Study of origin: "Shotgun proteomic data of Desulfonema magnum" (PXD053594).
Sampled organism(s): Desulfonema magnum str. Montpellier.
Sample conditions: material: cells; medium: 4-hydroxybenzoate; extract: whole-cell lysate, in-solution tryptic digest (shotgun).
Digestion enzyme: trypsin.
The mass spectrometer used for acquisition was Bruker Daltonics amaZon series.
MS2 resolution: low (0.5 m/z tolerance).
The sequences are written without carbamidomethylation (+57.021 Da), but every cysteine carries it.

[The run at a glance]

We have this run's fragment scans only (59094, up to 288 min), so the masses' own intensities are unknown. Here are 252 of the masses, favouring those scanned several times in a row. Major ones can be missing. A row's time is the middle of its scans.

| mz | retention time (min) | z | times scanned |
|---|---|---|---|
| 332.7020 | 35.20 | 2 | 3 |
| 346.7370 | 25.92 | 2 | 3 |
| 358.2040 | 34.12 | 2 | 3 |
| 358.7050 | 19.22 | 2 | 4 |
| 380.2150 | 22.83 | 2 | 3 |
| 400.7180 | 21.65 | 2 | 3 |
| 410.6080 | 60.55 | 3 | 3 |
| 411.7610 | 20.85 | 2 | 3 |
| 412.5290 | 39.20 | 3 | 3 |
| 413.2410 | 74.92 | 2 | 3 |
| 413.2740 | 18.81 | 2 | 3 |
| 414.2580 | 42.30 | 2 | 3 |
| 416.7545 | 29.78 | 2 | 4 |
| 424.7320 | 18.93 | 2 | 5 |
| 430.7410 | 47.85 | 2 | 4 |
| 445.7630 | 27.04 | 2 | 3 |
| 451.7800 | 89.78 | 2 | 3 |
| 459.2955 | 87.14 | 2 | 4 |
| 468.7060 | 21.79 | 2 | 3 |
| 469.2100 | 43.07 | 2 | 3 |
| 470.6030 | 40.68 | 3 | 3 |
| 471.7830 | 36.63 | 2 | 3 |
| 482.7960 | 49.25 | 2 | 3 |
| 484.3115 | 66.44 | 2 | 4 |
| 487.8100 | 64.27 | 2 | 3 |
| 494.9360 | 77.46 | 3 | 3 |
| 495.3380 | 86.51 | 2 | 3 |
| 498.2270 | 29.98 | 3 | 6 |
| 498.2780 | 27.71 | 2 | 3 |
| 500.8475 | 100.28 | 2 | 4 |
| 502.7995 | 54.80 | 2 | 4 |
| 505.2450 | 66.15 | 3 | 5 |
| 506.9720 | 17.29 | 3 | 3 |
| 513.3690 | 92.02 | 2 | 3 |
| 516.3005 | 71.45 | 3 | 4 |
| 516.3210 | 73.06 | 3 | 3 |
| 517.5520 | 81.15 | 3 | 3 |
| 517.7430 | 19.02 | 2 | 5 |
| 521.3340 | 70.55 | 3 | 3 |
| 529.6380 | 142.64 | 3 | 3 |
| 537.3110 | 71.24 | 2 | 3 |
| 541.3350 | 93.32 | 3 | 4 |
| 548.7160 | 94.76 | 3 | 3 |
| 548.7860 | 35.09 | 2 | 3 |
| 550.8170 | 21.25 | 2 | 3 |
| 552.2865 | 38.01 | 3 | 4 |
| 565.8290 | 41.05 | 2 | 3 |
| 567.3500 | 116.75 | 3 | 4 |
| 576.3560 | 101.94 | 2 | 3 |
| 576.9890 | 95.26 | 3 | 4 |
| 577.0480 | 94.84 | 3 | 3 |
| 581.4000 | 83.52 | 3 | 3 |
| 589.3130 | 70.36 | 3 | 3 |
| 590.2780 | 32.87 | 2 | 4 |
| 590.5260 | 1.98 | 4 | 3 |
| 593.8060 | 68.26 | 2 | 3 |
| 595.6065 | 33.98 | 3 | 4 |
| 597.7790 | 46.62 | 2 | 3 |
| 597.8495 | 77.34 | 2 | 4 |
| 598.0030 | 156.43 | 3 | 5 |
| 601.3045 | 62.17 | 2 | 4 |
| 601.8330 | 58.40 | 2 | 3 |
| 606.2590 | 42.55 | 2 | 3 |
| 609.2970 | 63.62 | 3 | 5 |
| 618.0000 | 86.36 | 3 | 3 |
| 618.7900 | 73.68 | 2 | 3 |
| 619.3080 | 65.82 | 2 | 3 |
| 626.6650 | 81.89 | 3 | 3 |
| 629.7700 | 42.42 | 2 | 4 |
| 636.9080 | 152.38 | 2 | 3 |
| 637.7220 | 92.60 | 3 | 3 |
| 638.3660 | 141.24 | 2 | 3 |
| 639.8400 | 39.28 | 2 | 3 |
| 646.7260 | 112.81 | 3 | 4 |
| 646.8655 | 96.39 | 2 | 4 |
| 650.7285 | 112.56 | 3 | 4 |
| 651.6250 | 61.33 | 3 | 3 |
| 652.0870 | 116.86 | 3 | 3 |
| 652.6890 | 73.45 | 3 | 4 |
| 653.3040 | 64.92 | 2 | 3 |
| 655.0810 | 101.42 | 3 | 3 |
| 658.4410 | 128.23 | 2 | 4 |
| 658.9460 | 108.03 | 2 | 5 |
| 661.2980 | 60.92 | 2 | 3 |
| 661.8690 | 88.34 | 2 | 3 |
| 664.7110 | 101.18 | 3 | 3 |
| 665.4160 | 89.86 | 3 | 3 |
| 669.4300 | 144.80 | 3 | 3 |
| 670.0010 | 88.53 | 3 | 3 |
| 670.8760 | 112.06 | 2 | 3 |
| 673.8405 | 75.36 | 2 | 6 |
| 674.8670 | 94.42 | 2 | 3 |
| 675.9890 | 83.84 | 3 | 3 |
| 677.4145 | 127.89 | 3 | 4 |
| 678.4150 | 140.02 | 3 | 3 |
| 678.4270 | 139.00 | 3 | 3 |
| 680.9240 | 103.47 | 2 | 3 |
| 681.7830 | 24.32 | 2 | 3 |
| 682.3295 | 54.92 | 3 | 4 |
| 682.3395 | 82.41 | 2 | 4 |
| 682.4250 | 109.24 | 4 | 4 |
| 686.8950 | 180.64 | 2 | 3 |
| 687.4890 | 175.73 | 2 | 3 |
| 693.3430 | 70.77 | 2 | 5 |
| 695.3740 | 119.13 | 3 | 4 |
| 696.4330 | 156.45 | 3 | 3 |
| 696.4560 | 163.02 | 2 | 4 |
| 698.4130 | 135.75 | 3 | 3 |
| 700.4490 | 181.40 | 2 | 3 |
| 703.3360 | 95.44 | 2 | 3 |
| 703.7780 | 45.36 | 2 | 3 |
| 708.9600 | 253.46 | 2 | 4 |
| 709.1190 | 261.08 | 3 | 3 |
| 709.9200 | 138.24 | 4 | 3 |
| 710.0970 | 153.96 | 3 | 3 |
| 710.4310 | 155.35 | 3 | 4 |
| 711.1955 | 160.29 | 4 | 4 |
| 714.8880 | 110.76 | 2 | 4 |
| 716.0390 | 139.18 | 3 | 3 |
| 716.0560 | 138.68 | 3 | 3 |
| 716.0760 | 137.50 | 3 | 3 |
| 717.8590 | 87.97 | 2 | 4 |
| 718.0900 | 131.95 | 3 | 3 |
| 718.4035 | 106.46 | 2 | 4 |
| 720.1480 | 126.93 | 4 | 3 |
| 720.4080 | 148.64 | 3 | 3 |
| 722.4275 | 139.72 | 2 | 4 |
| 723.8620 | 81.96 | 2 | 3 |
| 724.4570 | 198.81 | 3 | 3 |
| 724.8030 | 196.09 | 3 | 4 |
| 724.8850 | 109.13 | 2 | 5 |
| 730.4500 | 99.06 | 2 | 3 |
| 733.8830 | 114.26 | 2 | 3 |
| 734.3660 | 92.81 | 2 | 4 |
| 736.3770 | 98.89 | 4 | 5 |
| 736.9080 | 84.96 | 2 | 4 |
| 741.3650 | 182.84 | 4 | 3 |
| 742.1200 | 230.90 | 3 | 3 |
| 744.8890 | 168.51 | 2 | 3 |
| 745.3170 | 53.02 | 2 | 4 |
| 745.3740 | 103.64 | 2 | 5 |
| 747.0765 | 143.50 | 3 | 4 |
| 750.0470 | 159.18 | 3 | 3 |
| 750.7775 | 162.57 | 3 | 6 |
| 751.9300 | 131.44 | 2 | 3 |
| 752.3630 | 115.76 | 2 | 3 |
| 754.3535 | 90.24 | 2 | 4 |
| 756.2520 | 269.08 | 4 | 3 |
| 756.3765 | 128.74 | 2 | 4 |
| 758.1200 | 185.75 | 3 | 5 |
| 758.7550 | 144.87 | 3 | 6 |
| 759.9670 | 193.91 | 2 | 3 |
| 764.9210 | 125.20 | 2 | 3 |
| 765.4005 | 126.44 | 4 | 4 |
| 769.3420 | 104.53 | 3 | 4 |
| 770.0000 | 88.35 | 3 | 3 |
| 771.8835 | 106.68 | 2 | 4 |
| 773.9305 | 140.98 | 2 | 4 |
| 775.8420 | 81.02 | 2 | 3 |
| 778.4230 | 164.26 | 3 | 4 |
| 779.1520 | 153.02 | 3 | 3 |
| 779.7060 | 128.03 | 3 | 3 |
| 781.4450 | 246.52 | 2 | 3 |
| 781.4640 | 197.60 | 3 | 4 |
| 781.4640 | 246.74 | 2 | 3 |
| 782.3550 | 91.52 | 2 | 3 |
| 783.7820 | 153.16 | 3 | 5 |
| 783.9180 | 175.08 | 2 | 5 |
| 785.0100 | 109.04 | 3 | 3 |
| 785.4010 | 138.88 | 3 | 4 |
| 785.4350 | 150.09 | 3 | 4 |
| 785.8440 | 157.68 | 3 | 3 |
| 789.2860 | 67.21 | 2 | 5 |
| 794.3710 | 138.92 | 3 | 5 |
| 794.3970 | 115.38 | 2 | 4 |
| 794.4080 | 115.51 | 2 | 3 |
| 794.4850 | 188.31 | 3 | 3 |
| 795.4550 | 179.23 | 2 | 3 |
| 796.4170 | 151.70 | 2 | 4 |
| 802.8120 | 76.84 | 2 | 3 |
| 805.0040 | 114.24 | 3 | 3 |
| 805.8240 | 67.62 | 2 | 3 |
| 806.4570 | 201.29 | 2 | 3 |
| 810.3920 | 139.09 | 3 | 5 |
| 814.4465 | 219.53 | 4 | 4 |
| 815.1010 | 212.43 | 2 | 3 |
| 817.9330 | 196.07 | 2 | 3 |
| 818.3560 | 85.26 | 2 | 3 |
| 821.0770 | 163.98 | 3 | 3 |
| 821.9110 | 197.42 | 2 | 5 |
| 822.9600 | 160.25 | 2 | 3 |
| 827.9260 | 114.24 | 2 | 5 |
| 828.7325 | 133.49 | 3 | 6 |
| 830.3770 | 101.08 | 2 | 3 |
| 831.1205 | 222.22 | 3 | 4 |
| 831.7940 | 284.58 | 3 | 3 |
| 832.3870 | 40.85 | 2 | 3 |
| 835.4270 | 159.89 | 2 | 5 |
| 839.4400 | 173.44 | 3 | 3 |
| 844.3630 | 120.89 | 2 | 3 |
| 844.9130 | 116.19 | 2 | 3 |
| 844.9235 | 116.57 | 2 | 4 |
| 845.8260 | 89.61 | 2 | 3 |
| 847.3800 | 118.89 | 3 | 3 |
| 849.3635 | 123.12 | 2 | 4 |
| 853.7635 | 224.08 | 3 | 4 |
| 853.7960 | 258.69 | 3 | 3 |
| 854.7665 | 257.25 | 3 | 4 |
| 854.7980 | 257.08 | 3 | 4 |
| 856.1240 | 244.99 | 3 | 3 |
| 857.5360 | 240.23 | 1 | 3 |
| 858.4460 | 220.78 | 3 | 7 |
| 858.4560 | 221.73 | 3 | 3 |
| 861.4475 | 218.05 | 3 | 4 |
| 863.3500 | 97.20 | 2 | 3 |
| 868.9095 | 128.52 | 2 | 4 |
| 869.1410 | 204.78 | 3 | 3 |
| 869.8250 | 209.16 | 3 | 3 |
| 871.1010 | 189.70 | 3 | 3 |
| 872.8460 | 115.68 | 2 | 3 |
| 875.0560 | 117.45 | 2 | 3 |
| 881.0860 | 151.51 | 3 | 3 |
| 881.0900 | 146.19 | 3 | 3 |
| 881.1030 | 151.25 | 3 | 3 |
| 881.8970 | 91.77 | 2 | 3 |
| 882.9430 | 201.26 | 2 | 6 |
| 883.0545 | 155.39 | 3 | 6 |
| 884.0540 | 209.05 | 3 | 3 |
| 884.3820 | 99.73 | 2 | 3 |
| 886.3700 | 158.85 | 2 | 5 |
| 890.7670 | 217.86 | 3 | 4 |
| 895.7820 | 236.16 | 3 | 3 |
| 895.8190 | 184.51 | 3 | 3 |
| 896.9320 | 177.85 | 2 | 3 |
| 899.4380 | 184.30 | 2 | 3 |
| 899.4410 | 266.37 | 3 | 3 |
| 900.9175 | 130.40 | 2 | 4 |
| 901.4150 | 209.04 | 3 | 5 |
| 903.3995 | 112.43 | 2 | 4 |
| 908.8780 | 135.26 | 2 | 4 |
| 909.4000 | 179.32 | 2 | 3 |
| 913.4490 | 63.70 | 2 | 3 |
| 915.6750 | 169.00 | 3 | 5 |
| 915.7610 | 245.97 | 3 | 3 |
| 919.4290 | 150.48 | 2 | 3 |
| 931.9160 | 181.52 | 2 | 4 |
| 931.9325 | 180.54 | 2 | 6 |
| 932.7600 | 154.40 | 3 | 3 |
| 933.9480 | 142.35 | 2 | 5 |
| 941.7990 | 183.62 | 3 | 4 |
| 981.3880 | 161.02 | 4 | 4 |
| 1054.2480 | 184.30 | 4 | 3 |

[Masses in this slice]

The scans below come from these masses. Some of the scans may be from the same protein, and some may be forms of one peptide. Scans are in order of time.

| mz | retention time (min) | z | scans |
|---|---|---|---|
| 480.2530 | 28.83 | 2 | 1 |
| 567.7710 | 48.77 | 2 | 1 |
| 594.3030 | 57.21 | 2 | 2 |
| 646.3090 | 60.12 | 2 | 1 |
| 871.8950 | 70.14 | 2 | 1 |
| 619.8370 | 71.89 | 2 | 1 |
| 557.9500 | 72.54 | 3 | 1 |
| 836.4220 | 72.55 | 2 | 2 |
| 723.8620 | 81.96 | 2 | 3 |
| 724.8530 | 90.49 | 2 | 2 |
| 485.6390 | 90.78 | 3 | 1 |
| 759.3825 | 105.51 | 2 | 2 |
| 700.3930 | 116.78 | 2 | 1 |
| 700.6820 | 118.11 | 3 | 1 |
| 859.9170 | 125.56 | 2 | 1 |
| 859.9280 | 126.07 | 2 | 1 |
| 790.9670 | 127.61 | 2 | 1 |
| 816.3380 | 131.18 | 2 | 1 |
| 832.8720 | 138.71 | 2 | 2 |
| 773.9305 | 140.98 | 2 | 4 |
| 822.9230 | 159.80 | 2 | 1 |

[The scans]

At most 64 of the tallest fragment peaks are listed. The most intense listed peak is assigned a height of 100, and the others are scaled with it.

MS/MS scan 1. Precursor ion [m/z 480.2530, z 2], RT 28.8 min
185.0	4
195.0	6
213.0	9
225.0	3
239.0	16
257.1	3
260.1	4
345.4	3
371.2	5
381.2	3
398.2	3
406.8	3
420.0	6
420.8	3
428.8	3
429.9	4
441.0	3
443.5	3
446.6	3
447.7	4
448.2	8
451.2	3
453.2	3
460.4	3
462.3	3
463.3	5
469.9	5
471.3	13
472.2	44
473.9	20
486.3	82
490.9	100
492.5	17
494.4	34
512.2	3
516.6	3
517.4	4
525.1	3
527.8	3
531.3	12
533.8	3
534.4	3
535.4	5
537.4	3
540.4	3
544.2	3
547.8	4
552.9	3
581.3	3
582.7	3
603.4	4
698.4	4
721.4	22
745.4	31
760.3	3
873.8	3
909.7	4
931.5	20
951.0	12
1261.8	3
Hits: unknown

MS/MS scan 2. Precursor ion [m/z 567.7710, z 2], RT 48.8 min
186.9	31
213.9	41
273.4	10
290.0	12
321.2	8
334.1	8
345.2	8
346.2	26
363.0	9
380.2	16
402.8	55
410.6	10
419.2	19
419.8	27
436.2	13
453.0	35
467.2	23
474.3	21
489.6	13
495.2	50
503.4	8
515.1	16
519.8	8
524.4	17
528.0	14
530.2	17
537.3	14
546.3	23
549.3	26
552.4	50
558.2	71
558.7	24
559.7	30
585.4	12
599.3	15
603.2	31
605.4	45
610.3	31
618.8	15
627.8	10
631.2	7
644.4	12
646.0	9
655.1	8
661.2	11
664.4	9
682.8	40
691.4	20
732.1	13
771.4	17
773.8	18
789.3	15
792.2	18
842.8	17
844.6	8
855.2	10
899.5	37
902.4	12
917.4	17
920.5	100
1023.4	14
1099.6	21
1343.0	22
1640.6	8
Hits:
- TIEDAMQAGAK | very high, 98%
Labelled peaks:
| m/z | ion |
|---|---|
| 920.5 | y9 |
| 605.4 | y6 |
| 899.5 | b9-H2O |
| 559.7 | precursor-NH3^2 |
| 346.2 | y4 |
| 558.7 | precursor-H2O^2 |
| 474.3 | y5 |
| 771.4 | b7-H2O |
| 917.4 | b9 |
| 530.2 | b5 |
| 789.3 | b7 |
| 902.4 | y9-H2O |
| 661.2 | b6 |

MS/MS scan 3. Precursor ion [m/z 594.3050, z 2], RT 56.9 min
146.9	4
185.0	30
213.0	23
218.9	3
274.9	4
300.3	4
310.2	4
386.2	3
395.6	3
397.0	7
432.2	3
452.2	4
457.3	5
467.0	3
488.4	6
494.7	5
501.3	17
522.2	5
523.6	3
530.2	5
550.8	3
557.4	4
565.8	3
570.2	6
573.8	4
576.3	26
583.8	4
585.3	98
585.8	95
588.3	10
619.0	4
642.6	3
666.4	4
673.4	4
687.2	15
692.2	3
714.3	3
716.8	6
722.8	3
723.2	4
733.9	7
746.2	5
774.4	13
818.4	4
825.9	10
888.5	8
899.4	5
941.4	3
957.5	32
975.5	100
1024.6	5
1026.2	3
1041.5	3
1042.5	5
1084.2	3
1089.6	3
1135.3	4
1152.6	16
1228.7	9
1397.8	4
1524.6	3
Hits:
- VISNSTEFYK | very high, 99%
Labelled peaks:
| m/z | ion |
|---|---|
| 975.5 | y8 |
| 585.3 | precursor-H2O^2 |
| 957.5 | y8-H2O |
| 185.0 | a2 |
| 213.0 | b2 |
| 501.3 | b5 |
| 687.2 | y5 |
| 774.4 | y6 |
| 888.5 | y7 |
| 488.4 | y8^2 |
| 457.3 | y3 |
| 1024.6 | b9-NH3 |
| 310.2 | y2 |
| 300.3 | b3 |
| 386.2 | a4 |
| 714.3 | b7-NH3 |
| 1041.5 | b9 |

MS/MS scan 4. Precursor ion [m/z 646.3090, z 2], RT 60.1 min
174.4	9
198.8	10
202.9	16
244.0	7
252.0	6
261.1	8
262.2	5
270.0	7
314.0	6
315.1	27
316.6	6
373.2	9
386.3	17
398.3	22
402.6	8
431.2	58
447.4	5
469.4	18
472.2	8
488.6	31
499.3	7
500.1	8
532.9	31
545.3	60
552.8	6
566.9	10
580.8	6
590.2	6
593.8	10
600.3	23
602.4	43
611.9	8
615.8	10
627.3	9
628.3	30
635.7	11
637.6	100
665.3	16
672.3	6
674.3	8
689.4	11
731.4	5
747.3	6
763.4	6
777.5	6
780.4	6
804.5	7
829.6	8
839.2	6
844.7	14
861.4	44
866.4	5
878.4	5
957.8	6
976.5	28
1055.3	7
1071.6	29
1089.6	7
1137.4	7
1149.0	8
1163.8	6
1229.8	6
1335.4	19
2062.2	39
Hits:
- AMIDGGFMAHNK | very high, 99%
Labelled peaks:
| m/z | ion |
|---|---|
| 637.6 | precursor-H2O^2 |
| 545.3 | b6 |
| 431.2 | b4 |
| 861.4 | y8 |
| 488.6 | y9^2 |
| 1071.6 | y10-H2O |
| 976.5 | y9 |
| 600.3 | y5 |
| 398.3 | y3 |
| 469.4 | y4 |
| 202.9 | b2 |
| 261.1 | y2 |
| 674.3 | b7-H2O |
| 402.6 | y7^2 |
| 1089.6 | y10 |
| 244.0 | y2-NH3 |
| 804.5 | y7 |
| 747.3 | y6 |
| 866.4 | a9 |

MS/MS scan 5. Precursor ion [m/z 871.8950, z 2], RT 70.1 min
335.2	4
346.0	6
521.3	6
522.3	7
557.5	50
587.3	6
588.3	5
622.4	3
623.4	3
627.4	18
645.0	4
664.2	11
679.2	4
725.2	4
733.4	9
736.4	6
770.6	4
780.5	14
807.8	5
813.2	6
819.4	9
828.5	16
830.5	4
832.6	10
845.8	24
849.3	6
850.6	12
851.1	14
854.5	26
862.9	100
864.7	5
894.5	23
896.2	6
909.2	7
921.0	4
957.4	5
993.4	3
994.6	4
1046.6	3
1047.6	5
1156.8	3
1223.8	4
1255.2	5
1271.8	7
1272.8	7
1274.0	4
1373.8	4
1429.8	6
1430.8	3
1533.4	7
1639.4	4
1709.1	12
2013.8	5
Hits:
- QGQSADYVNTGTWSTK | very high, 99%
Labelled peaks:
| m/z | ion |
|---|---|
| 862.9 | precursor-H2O^2 |
| 894.5 | y8 |
| 627.4 | y11-H2O^2 |
| 780.5 | y7 |
| 733.4 | b7-NH3 |
| 587.3 | b6 |
| 849.3 | b8 |
| 1429.8 | y13 |
| 521.3 | y4 |
| 1047.6 | b10-NH3 |
| 335.2 | y3 |
| 770.6 | y14-H2O^2 |
| 622.4 | y5 |
| 1430.8 | y13 M+1 |
| 1046.6 | b10-H2O |

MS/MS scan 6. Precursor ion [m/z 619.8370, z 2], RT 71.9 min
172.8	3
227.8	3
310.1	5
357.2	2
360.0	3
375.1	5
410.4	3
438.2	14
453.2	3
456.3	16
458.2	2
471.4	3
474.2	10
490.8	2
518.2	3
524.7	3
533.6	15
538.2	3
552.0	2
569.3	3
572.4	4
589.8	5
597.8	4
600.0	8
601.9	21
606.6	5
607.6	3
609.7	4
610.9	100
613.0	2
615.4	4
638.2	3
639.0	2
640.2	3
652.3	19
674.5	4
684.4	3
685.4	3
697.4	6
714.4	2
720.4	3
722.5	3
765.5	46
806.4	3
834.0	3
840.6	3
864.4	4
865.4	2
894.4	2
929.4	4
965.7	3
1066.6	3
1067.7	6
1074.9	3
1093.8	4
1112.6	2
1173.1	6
Hits:
- TATTVINEVYK | very high, 99%
Labelled peaks:
| m/z | ion |
|---|---|
| 610.9 | precursor-H2O^2 |
| 765.5 | y6 |
| 652.3 | y5 |
| 456.3 | b5-H2O |
| 533.6 | y9^2 |
| 474.2 | b5 |
| 375.1 | b4 |
| 310.1 | y2 |
| 864.4 | y7 |
| 929.4 | b9 |
| 1066.6 | y9 |
| 684.4 | b7-NH3 |
| 538.2 | y4 |
| 357.2 | b4-H2O |
| 865.4 | y7 M+1 |

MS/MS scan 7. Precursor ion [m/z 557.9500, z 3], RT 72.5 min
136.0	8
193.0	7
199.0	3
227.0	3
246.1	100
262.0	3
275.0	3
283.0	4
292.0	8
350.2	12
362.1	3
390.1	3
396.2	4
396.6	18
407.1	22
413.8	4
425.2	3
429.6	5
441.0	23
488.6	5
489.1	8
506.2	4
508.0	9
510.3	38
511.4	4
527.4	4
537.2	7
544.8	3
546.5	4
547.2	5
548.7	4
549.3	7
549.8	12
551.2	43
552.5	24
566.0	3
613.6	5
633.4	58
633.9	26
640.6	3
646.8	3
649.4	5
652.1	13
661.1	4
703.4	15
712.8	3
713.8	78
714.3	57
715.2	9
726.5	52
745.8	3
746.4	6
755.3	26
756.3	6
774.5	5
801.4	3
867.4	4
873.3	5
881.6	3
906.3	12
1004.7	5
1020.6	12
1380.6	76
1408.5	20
Hits:
- YGADFVINSTDKDAR | very high, 99%
Labelled peaks:
| m/z | ion |
|---|---|
| 246.1 | y2 |
| 713.8 | b13^2 |
| 1380.6 | y12 |
| 633.4 | y11^2 |
| 726.5 | y13^2 |
| 510.3 | y9^2 |
| 755.3 | y14^2 |
| 441.0 | b8^2 |
| 407.1 | b4 |
| 1408.5 | b13-H2O |
| 396.6 | y7^2 |
| 906.3 | y8 |
| 292.0 | b3 |
| 489.1 | y4 |
| 193.0 | a2 |
| 745.8 | y14-H2O^2 |

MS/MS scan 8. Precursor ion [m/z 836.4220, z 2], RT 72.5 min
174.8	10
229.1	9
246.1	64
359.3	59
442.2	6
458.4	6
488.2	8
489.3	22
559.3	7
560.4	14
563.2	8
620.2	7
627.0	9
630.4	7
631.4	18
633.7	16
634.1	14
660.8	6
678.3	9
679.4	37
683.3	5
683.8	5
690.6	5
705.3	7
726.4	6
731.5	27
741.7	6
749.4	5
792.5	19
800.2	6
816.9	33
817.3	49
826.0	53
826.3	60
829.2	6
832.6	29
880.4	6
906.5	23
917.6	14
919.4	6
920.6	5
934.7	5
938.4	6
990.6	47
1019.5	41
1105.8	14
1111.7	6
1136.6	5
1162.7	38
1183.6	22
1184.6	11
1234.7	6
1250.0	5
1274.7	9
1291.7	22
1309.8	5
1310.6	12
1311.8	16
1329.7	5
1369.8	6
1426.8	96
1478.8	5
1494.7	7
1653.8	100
Same neutral mass as scan 7, in a different charge state and at about the same time. The peaks in common include scan 7's y2, y4, y8, y11^2 and y13^2.
Hits:
- YGADFVINSTDKDAR | very high, 99%
Labelled peaks:
| m/z | ion |
|---|---|
| 1426.8 | b13 |
| 246.1 | y2 |
| 1019.5 | y9 |
| 906.5 | y8 |
| 489.3 | y4 |
| 1183.6 | b11 |
| 792.5 | y7 |
| 633.7 | y11^2 |
| 1311.8 | b12 |
| 1184.6 | b11 M+1 |
| 880.4 | b8 |
| 726.4 | y13^2 |

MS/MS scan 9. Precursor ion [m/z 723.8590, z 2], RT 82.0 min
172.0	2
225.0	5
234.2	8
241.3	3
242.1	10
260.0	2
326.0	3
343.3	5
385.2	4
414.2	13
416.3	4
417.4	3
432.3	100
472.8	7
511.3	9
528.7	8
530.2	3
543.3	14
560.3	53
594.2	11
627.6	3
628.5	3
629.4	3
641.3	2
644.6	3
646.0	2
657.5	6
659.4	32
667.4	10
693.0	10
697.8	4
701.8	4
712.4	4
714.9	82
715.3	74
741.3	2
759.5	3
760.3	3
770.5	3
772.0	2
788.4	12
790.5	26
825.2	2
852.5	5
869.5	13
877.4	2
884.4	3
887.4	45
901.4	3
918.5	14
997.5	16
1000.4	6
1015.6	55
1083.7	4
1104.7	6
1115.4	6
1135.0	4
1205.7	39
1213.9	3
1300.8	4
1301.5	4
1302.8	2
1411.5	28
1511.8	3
Hits:
- IQTWQMVQPTSK | very high, 99%
Labelled peaks:
| m/z | ion |
|---|---|
| 432.3 | y4 |
| 714.9 | precursor-H2O^2 |
| 1015.6 | b8 |
| 560.3 | y5 |
| 887.4 | b7 |
| 1205.7 | y10 |
| 659.4 | y6 |
| 790.5 | y7 |
| 997.5 | b8-H2O |
| 918.5 | y8 |
| 543.3 | y5-NH3 |
| 414.2 | y4-H2O |
| 869.5 | b7-H2O |
| 788.4 | b6 |
| 242.1 | b2 |
| 667.4 | y11^2 |
| 511.3 | b4-H2O |
| 234.2 | y2 |
| 657.5 | b5 |
| 1104.7 | y9 |
| 225.0 | b2-NH3 |
| 343.3 | b3 |
| 1300.8 | b11 |
| 770.5 | b6-H2O |
| 901.4 | y8-NH3 |

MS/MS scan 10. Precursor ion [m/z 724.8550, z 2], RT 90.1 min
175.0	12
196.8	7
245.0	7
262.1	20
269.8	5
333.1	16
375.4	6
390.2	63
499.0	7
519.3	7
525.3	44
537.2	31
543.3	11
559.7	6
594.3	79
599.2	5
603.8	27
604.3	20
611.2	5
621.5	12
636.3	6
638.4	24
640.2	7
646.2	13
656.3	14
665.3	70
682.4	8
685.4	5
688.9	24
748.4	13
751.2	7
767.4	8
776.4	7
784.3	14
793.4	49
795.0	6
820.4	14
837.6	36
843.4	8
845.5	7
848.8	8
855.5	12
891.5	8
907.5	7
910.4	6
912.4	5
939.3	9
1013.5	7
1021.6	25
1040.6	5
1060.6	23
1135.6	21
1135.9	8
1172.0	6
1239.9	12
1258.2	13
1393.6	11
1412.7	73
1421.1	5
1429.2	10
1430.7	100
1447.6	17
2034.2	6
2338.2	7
Hits:
- ELANDLQAGFGASR | very high, 99%
Labelled peaks:
| m/z | ion |
|---|---|
| 594.3 | y6 |
| 665.3 | y7 |
| 390.2 | y4 |
| 793.4 | y8 |
| 525.3 | b5-H2O |
| 537.2 | y5 |
| 603.8 | y12^2 |
| 1021.6 | y10 |
| 638.4 | b6-H2O |
| 1135.6 | y11 |
| 262.1 | y2 |
| 333.1 | y3 |
| 784.3 | b7 |
| 656.3 | b6 |
| 175.0 | y1 |
| 855.5 | b8 |
| 543.3 | b5 |
| 767.4 | b7-NH3 |
| 776.4 | y8-NH3 |
| 245.0 | y2-NH3 |
| 519.3 | y5-H2O |
| 912.4 | b9 |

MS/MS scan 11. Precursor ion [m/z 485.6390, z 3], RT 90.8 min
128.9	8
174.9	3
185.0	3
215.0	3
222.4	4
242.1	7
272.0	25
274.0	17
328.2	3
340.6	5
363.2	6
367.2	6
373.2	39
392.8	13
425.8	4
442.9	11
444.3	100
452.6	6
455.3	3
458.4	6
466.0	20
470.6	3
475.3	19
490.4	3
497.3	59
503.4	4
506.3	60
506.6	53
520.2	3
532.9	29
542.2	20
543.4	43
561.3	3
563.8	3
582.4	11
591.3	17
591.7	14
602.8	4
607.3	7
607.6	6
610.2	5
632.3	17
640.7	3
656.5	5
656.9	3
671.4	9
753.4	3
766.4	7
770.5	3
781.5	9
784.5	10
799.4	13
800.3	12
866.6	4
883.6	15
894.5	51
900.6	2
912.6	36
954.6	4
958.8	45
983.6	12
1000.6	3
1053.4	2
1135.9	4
Hits:
- IKVNTDQLVAVVR | very high, 99%
Labelled peaks:
| m/z | ion |
|---|---|
| 444.3 | y4 |
| 506.3 | b9^2 |
| 497.3 | b9-H2O^2 |
| 894.5 | b8-H2O |
| 543.4 | y5 |
| 373.2 | y3 |
| 912.6 | b8 |
| 532.9 | b10-H2O^2 |
| 542.2 | b10^2 |
| 591.3 | b11^2 |
| 632.3 | b12-NH3^2 or b12-H2O^2 |
| 392.8 | y7^2 |
| 799.4 | b7 |
| 983.6 | y9-NH3 or a9 |
| 582.4 | b11-H2O^2 |
| 784.5 | y7 |
| 671.4 | b6 or y12^2 |
| 781.5 | b7-H2O |
| 242.1 | b2 |
| 607.3 | y11^2 |
| 656.5 | y6 |
| 455.3 | b4 |
| 1000.6 | y9 |

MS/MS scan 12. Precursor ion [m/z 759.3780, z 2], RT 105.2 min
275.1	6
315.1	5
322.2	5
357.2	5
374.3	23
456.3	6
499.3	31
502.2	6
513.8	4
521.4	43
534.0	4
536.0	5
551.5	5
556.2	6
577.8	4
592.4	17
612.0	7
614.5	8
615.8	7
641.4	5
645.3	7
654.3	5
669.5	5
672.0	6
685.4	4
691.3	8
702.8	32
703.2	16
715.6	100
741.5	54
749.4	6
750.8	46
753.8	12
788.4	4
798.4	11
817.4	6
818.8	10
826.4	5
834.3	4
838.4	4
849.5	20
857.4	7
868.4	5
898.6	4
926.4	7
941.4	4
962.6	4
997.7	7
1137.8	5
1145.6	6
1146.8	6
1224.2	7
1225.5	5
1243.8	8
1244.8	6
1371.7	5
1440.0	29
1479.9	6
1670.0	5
Hits:
- LPSEELEQAFVQK | very high, 99%
Labelled peaks:
| m/z | ion |
|---|---|
| 750.8 | precursor-H2O^2 |
| 521.4 | y4 |
| 702.8 | y12^2 |
| 374.3 | y3 |
| 849.5 | y7 |
| 592.4 | y5 |
| 798.4 | b7 |
| 1243.8 | b11 |
| 997.7 | b9 |
| 926.4 | b8 |
| 275.1 | y2 |
| 1244.8 | b11 M+1 |
| 556.2 | b5 |
| 641.4 | a6 |
| 654.3 | y11^2 |
| 357.2 | y3-NH3 |
| 1371.7 | b12 |
| 669.5 | b6 |
| 898.6 | a8 |
| 962.6 | y8 |

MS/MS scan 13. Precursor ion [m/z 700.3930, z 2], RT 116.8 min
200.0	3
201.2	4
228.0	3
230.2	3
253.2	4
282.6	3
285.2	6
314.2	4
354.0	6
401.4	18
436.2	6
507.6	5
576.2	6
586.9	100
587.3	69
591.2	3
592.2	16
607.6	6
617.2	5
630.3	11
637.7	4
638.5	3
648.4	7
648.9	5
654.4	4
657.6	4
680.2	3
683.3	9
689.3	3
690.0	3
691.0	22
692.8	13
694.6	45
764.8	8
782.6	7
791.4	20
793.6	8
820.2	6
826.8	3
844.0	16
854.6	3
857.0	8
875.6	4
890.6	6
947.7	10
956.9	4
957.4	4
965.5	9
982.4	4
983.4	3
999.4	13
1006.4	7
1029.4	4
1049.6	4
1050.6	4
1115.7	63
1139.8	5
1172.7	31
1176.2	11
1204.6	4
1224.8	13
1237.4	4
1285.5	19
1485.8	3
Hits:
- NIGPAGVCMVIIR | very high, 99%
Labelled peaks:
| m/z | ion |
|---|---|
| 586.9 | y11^2 |
| 1115.7 | y10 |
| 1172.7 | y11 |
| 791.4 | y6 |
| 1285.5 | y12 |
| 401.4 | y3 |
| 592.2 | b7-NH3 |
| 999.4 | b10 |
| 947.7 | y8 |
| 890.6 | y7 |
| 285.2 | b3 |
| 436.2 | b5-NH3 |
| 982.4 | b10-NH3 |
| 983.4 | b10-NH3 M+1 |

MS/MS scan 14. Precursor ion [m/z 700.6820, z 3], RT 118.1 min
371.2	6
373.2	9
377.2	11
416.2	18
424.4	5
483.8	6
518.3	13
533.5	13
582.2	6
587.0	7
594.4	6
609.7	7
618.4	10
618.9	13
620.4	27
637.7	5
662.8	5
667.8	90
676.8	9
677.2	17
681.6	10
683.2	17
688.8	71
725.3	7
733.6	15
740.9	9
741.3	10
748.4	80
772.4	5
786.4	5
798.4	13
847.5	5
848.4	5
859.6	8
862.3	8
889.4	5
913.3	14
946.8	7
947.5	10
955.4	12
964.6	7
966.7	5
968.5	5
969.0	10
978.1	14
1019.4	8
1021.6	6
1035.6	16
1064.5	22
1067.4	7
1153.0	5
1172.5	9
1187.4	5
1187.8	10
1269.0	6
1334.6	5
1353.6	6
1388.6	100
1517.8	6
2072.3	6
Hits:
- TAFENAFNAVSTVQDQTEK | very high, 99%
Labelled peaks:
| m/z | ion |
|---|---|
| 667.8 | b13-H2O^2 |
| 748.4 | y6 |
| 620.4 | y5 |
| 677.2 | b13^2 |
| 1035.6 | y9 |
| 733.6 | y13^2 |
| 913.3 | b17^2 |
| 533.5 | b10^2 |
| 798.4 | b15^2 |
| 518.3 | y9^2 |
| 955.4 | y17-H2O^2 |
| 377.2 | y3 |
| 741.3 | b14^2 |
| 618.4 | b12-H2O^2 |
| 862.3 | b16^2 |
| 964.6 | y17^2 |
| 594.4 | y11-H2O^2 |
| 483.8 | b9^2 |
| 966.7 | b9 |
| 1334.6 | b13-H2O |
| 424.4 | y7^2 |
| 968.5 | b18-H2O^2 |
| 847.5 | y7 |

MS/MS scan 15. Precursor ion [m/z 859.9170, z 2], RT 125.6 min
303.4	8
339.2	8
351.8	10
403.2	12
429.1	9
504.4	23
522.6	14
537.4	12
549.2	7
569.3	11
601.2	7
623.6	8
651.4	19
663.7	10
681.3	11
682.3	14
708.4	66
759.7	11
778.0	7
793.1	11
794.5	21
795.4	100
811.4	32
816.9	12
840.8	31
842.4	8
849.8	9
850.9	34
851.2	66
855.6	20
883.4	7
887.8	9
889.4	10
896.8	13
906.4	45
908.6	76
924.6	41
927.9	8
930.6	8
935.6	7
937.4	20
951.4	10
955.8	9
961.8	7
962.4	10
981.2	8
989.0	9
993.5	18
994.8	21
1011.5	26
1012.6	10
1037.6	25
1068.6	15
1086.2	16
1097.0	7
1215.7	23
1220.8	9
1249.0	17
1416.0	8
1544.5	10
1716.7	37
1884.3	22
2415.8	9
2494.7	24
Hits:
- LEDNPIEISGFTVER | very high, 99%
Labelled peaks:
| m/z | ion |
|---|---|
| 795.4 | y7 |
| 908.6 | y8 |
| 851.2 | precursor-H2O^2 |
| 708.4 | y6 |
| 924.6 | b8 |
| 811.4 | b7 |
| 1011.5 | b9 |
| 1037.6 | y9 |
| 504.4 | y4 |
| 1215.7 | b11 |
| 794.5 | b7-NH3 or y14-H2O^2 |
| 651.4 | y5 |
| 993.5 | b9-H2O |
| 1068.6 | b10 |
| 682.3 | b6 |
| 403.2 | y3 |
| 569.3 | b5 |
| 681.3 | y12^2 |
| 1012.6 | b9 M+1 |

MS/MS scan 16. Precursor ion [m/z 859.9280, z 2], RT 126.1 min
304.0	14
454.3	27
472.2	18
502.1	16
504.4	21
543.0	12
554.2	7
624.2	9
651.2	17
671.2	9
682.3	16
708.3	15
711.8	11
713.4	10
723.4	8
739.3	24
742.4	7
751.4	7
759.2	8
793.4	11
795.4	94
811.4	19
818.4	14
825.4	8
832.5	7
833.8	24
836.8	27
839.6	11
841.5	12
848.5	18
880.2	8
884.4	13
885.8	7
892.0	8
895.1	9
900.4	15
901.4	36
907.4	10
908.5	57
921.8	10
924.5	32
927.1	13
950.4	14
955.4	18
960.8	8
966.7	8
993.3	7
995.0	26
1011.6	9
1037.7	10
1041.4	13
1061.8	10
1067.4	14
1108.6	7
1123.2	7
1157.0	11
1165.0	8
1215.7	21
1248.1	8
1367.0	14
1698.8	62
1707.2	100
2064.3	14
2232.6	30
The same precursor as scan 15. Shared peaks include scan 15's b9, b11, y4, y5, y6, y7, y8 and y9.
Hits:
- LEDNPIEISGFTVER | very high, 99%
Labelled peaks:
| m/z | ion |
|---|---|
| 795.4 | y7 |
| 908.5 | y8 |
| 924.5 | b8 |
| 454.3 | b4-H2O |
| 739.3 | y13^2 |
| 504.4 | y4 |
| 1215.7 | b11 |
| 811.4 | b7 |
| 472.2 | b4 |
| 651.2 | y5 |
| 682.3 | b6 |
| 708.3 | y6 |
| 793.4 | b7-H2O |
| 907.4 | b8-NH3 |
| 1037.7 | y9 |
| 1011.6 | b9 |
| 624.2 | y11^2 |

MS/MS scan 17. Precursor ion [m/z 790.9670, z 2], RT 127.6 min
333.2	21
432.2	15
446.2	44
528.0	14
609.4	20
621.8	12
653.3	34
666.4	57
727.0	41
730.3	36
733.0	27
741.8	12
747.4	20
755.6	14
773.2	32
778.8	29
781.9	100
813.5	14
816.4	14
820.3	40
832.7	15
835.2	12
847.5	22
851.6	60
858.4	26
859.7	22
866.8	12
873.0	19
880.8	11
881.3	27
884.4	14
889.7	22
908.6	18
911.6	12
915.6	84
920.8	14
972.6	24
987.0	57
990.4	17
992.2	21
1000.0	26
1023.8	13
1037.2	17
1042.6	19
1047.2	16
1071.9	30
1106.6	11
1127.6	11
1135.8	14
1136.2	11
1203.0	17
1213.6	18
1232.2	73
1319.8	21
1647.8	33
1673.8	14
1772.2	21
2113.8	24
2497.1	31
Hits:
- LIIVAVGGQGNLLASR | very high, 99%
Labelled peaks:
| m/z | ion |
|---|---|
| 781.9 | precursor-H2O^2 |
| 915.6 | y9 |
| 851.6 | b9 |
| 666.4 | b7 |
| 446.2 | y4 |
| 730.3 | y7 |
| 1071.9 | y11 |
| 858.4 | y8 |
| 972.6 | y10 |
| 333.2 | y3 |
| 1319.8 | b14 |
| 609.4 | b6 |
| 908.6 | b10 |
| 1135.8 | b12 |
| 621.8 | y13^2 |

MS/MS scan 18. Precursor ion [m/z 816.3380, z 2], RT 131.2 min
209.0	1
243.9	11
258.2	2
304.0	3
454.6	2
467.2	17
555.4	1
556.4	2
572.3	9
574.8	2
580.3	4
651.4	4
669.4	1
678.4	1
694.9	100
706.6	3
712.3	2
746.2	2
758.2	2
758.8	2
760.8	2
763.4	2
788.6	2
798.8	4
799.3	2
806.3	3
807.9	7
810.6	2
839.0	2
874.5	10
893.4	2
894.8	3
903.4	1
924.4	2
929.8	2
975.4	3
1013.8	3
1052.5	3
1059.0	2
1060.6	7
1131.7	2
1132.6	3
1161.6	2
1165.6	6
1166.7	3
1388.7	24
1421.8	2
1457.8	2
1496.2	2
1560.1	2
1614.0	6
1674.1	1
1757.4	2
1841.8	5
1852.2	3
Hits:
- DQPCAWYMIYER | very high, 99%
Labelled peaks:
| m/z | ion |
|---|---|
| 694.9 | y10^2 |
| 1388.7 | y10 |
| 467.2 | y3 |
| 874.5 | y6 |
| 572.3 | b5 |
| 1060.6 | y7 |
| 1165.6 | b9 |
| 580.3 | y4 |
| 1052.5 | b8 |
| 1166.7 | b9 M+1 |
| 758.8 | y11^2 |
| 893.4 | a7 |
| 1131.7 | y8 |
| 1457.8 | b11 |
| 903.4 | b7-H2O |

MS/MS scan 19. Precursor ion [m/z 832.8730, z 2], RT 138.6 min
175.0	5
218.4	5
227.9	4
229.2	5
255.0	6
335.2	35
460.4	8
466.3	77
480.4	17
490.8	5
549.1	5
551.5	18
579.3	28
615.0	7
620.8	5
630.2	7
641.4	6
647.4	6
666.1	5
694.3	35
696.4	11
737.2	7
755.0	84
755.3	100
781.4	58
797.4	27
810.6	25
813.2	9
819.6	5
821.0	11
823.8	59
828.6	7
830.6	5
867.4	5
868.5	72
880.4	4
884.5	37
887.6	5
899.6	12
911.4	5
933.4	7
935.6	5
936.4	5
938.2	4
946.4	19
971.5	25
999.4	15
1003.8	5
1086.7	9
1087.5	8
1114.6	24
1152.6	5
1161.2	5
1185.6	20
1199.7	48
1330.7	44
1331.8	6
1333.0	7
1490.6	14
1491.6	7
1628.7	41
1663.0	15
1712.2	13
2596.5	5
Hits:
- GVPLIADMSSDIMCR | very high, 99%
Labelled peaks:
| m/z | ion |
|---|---|
| 755.3 | y13^2 |
| 466.3 | y3 |
| 868.5 | y7 |
| 823.8 | precursor-H2O^2 |
| 781.4 | y6 |
| 1199.7 | b12 |
| 1330.7 | b13 |
| 884.5 | b9 |
| 694.3 | y5 |
| 335.2 | y2 |
| 579.3 | y4 |
| 797.4 | b8 |
| 971.5 | b10 |
| 1114.6 | y9 |
| 1185.6 | y10 |
| 551.5 | b6 |
| 480.4 | b5 |
| 999.4 | y8 |
| 1490.6 | b14 |
| 1086.7 | b11 |
| 1491.6 | b14 M+1 |
| 1331.8 | b13 M+1 |

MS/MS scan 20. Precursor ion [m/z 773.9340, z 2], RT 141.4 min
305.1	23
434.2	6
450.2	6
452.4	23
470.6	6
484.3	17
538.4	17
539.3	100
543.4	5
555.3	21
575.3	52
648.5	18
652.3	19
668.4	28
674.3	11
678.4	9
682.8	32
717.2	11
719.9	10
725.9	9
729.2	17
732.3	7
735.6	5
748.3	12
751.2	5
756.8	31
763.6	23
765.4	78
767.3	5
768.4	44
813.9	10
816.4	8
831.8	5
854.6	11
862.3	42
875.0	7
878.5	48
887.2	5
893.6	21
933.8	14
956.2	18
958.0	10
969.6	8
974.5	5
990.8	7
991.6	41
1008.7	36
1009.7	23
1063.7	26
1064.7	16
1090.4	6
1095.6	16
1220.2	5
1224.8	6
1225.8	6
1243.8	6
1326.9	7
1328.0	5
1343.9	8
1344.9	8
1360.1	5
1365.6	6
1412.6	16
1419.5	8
Hits:
- GGQQIALNLLSFTGK | very high, 99%
Labelled peaks:
| m/z | ion |
|---|---|
| 539.3 | y5 |
| 765.4 | y7 |
| 878.5 | b9-NH3 |
| 991.6 | b10-NH3 |
| 1008.7 | b10 |
| 668.4 | b7 |
| 1063.7 | y10 |
| 305.1 | y3 |
| 1009.7 | b10 M+1 |
| 452.4 | y4 |
| 555.3 | b6 |
| 652.3 | y6 |
| 484.3 | b5 |
| 538.4 | b6-NH3 |
| 1064.7 | y10 M+1 |
| 1095.6 | b11 |
| 717.2 | y13^2 |
| 434.2 | y4-H2O |
| 1225.8 | b12-NH3 |
| 1224.8 | b12-H2O |
| 974.5 | y9-H2O |

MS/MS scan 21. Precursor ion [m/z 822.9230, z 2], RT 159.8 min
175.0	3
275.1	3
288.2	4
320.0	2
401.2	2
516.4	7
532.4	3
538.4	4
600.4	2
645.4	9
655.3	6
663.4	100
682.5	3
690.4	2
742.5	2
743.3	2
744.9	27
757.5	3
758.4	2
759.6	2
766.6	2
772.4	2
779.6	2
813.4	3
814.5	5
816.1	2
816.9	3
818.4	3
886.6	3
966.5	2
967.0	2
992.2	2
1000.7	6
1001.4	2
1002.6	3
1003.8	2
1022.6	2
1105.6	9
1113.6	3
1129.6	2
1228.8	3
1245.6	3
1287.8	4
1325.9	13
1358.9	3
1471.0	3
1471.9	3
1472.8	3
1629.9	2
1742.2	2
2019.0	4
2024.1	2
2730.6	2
Hits:
- GVYPDLNELQDLIR | very high, 99%
Labelled peaks:
| m/z | ion |
|---|---|
| 663.4 | y11^2 |
| 744.9 | y12^2 |
| 1325.9 | y11 |
| 645.4 | b6 |
| 516.4 | y4 |
| 1000.7 | y8 |
| 288.2 | y2 |
| 1228.8 | y10 |
| 886.6 | y7 |
| 1471.9 | y12-NH3 |
| 1472.8 | y12-NH3 M+1 |
| 175.0 | y1 |
| 757.5 | y6 |
| 1113.6 | y9 |
| 532.4 | b5 |
| 1001.4 | b9 |
| 759.6 | b7 |
| 758.4 | y6 M+1 |
| 1129.6 | b10 |

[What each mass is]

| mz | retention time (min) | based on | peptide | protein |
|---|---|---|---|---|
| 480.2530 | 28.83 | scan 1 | unknown | - |
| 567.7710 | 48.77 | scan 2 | TIEDAMQAGAK | aroA' |
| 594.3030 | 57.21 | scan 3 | VISNSTEFYK | Phasin domain-containing protein (A0A975BPJ9) |
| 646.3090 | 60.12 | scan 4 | AMIDGGFMAHNK | BamP |
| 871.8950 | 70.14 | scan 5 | QGQSADYVNTGTWSTK | serC |
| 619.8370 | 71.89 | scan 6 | TATTVINEVYK | dctP2 |
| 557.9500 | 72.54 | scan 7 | YGADFVINSTDKDAR | had |
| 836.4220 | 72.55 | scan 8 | YGADFVINSTDKDAR | had |
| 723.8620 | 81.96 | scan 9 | IQTWQMVQPTSK | had |
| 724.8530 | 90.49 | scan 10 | ELANDLQAGFGASR | BamP |
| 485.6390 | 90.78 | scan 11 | IKVNTDQLVAVVR | BamP |
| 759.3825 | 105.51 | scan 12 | LPSEELEQAFVQK | serC |
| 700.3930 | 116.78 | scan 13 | NIGPAGVCMVIIR | serC |
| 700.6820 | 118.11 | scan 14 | TAFENAFNAVSTVQDQTEK | Phasin domain-containing protein (A0A975BPJ9) |
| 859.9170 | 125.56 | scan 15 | LEDNPIEISGFTVER | Methylene-tetrahydrofolate reductase C terminal domain-containing protein (A0A975BLW3) |
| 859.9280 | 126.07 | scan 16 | LEDNPIEISGFTVER | Methylene-tetrahydrofolate reductase C terminal domain-containing protein (A0A975BLW3) |
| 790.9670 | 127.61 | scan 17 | LIIVAVGGQGNLLASR | Indolepyruvate oxidoreductase subunit IorB (A0A975BPZ4) |
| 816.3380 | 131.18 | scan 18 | DQPCAWYMIYER | Methylene-tetrahydrofolate reductase C terminal domain-containing protein (A0A975BLW3) |
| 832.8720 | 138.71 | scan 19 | GVPLIADMSSDIMCR | serC |
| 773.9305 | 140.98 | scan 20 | GGQQIALNLLSFTGK | had |
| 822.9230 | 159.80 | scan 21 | GVYPDLNELQDLIR | Indolepyruvate oxidoreductase subunit IorB (A0A975BPZ4) |

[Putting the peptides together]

- Scans 3 and 14: 2 peptides of Phasin domain-containing protein (dnm_047670, A0A975BPJ9). These scans cover residues 17-35 and 54-63 of its 85 residues.
- Scans 4, 10 and 11: 3 peptides of Electron transfer flavoprotein subunit alpha (BamP, A0A975BSN3). These scans cover residues 141-153 and 220-245 of its 319 residues.
- Scans 5, 12, 13 and 19: 4 peptides of Phosphoserine aminotransferase (serC, A0A975BW58). These scans cover residues 92-107, 167-181, 198-210 and 304-316 of its 362 residues.
- Scans 7, 8, 9 and 20: 3 peptides of alcohol dehydrogenase (had, A0A975GQ62). These scans cover residues 7-18, 225-239 and 269-283 of its 367 residues.
- Scans 15, 16 and 18: 2 peptides of Methylene-tetrahydrofolate reductase C terminal domain-containing protein (dnm_036660, A0A975BLW3). These scans cover residues 55-69 and 174-185 of its 223 residues.
- Scans 17 and 21: 2 peptides of Indolepyruvate oxidoreductase subunit IorB (dnm_055670, A0A975BPZ4). These scans cover residues 6-21 and 109-122 of its 197 residues.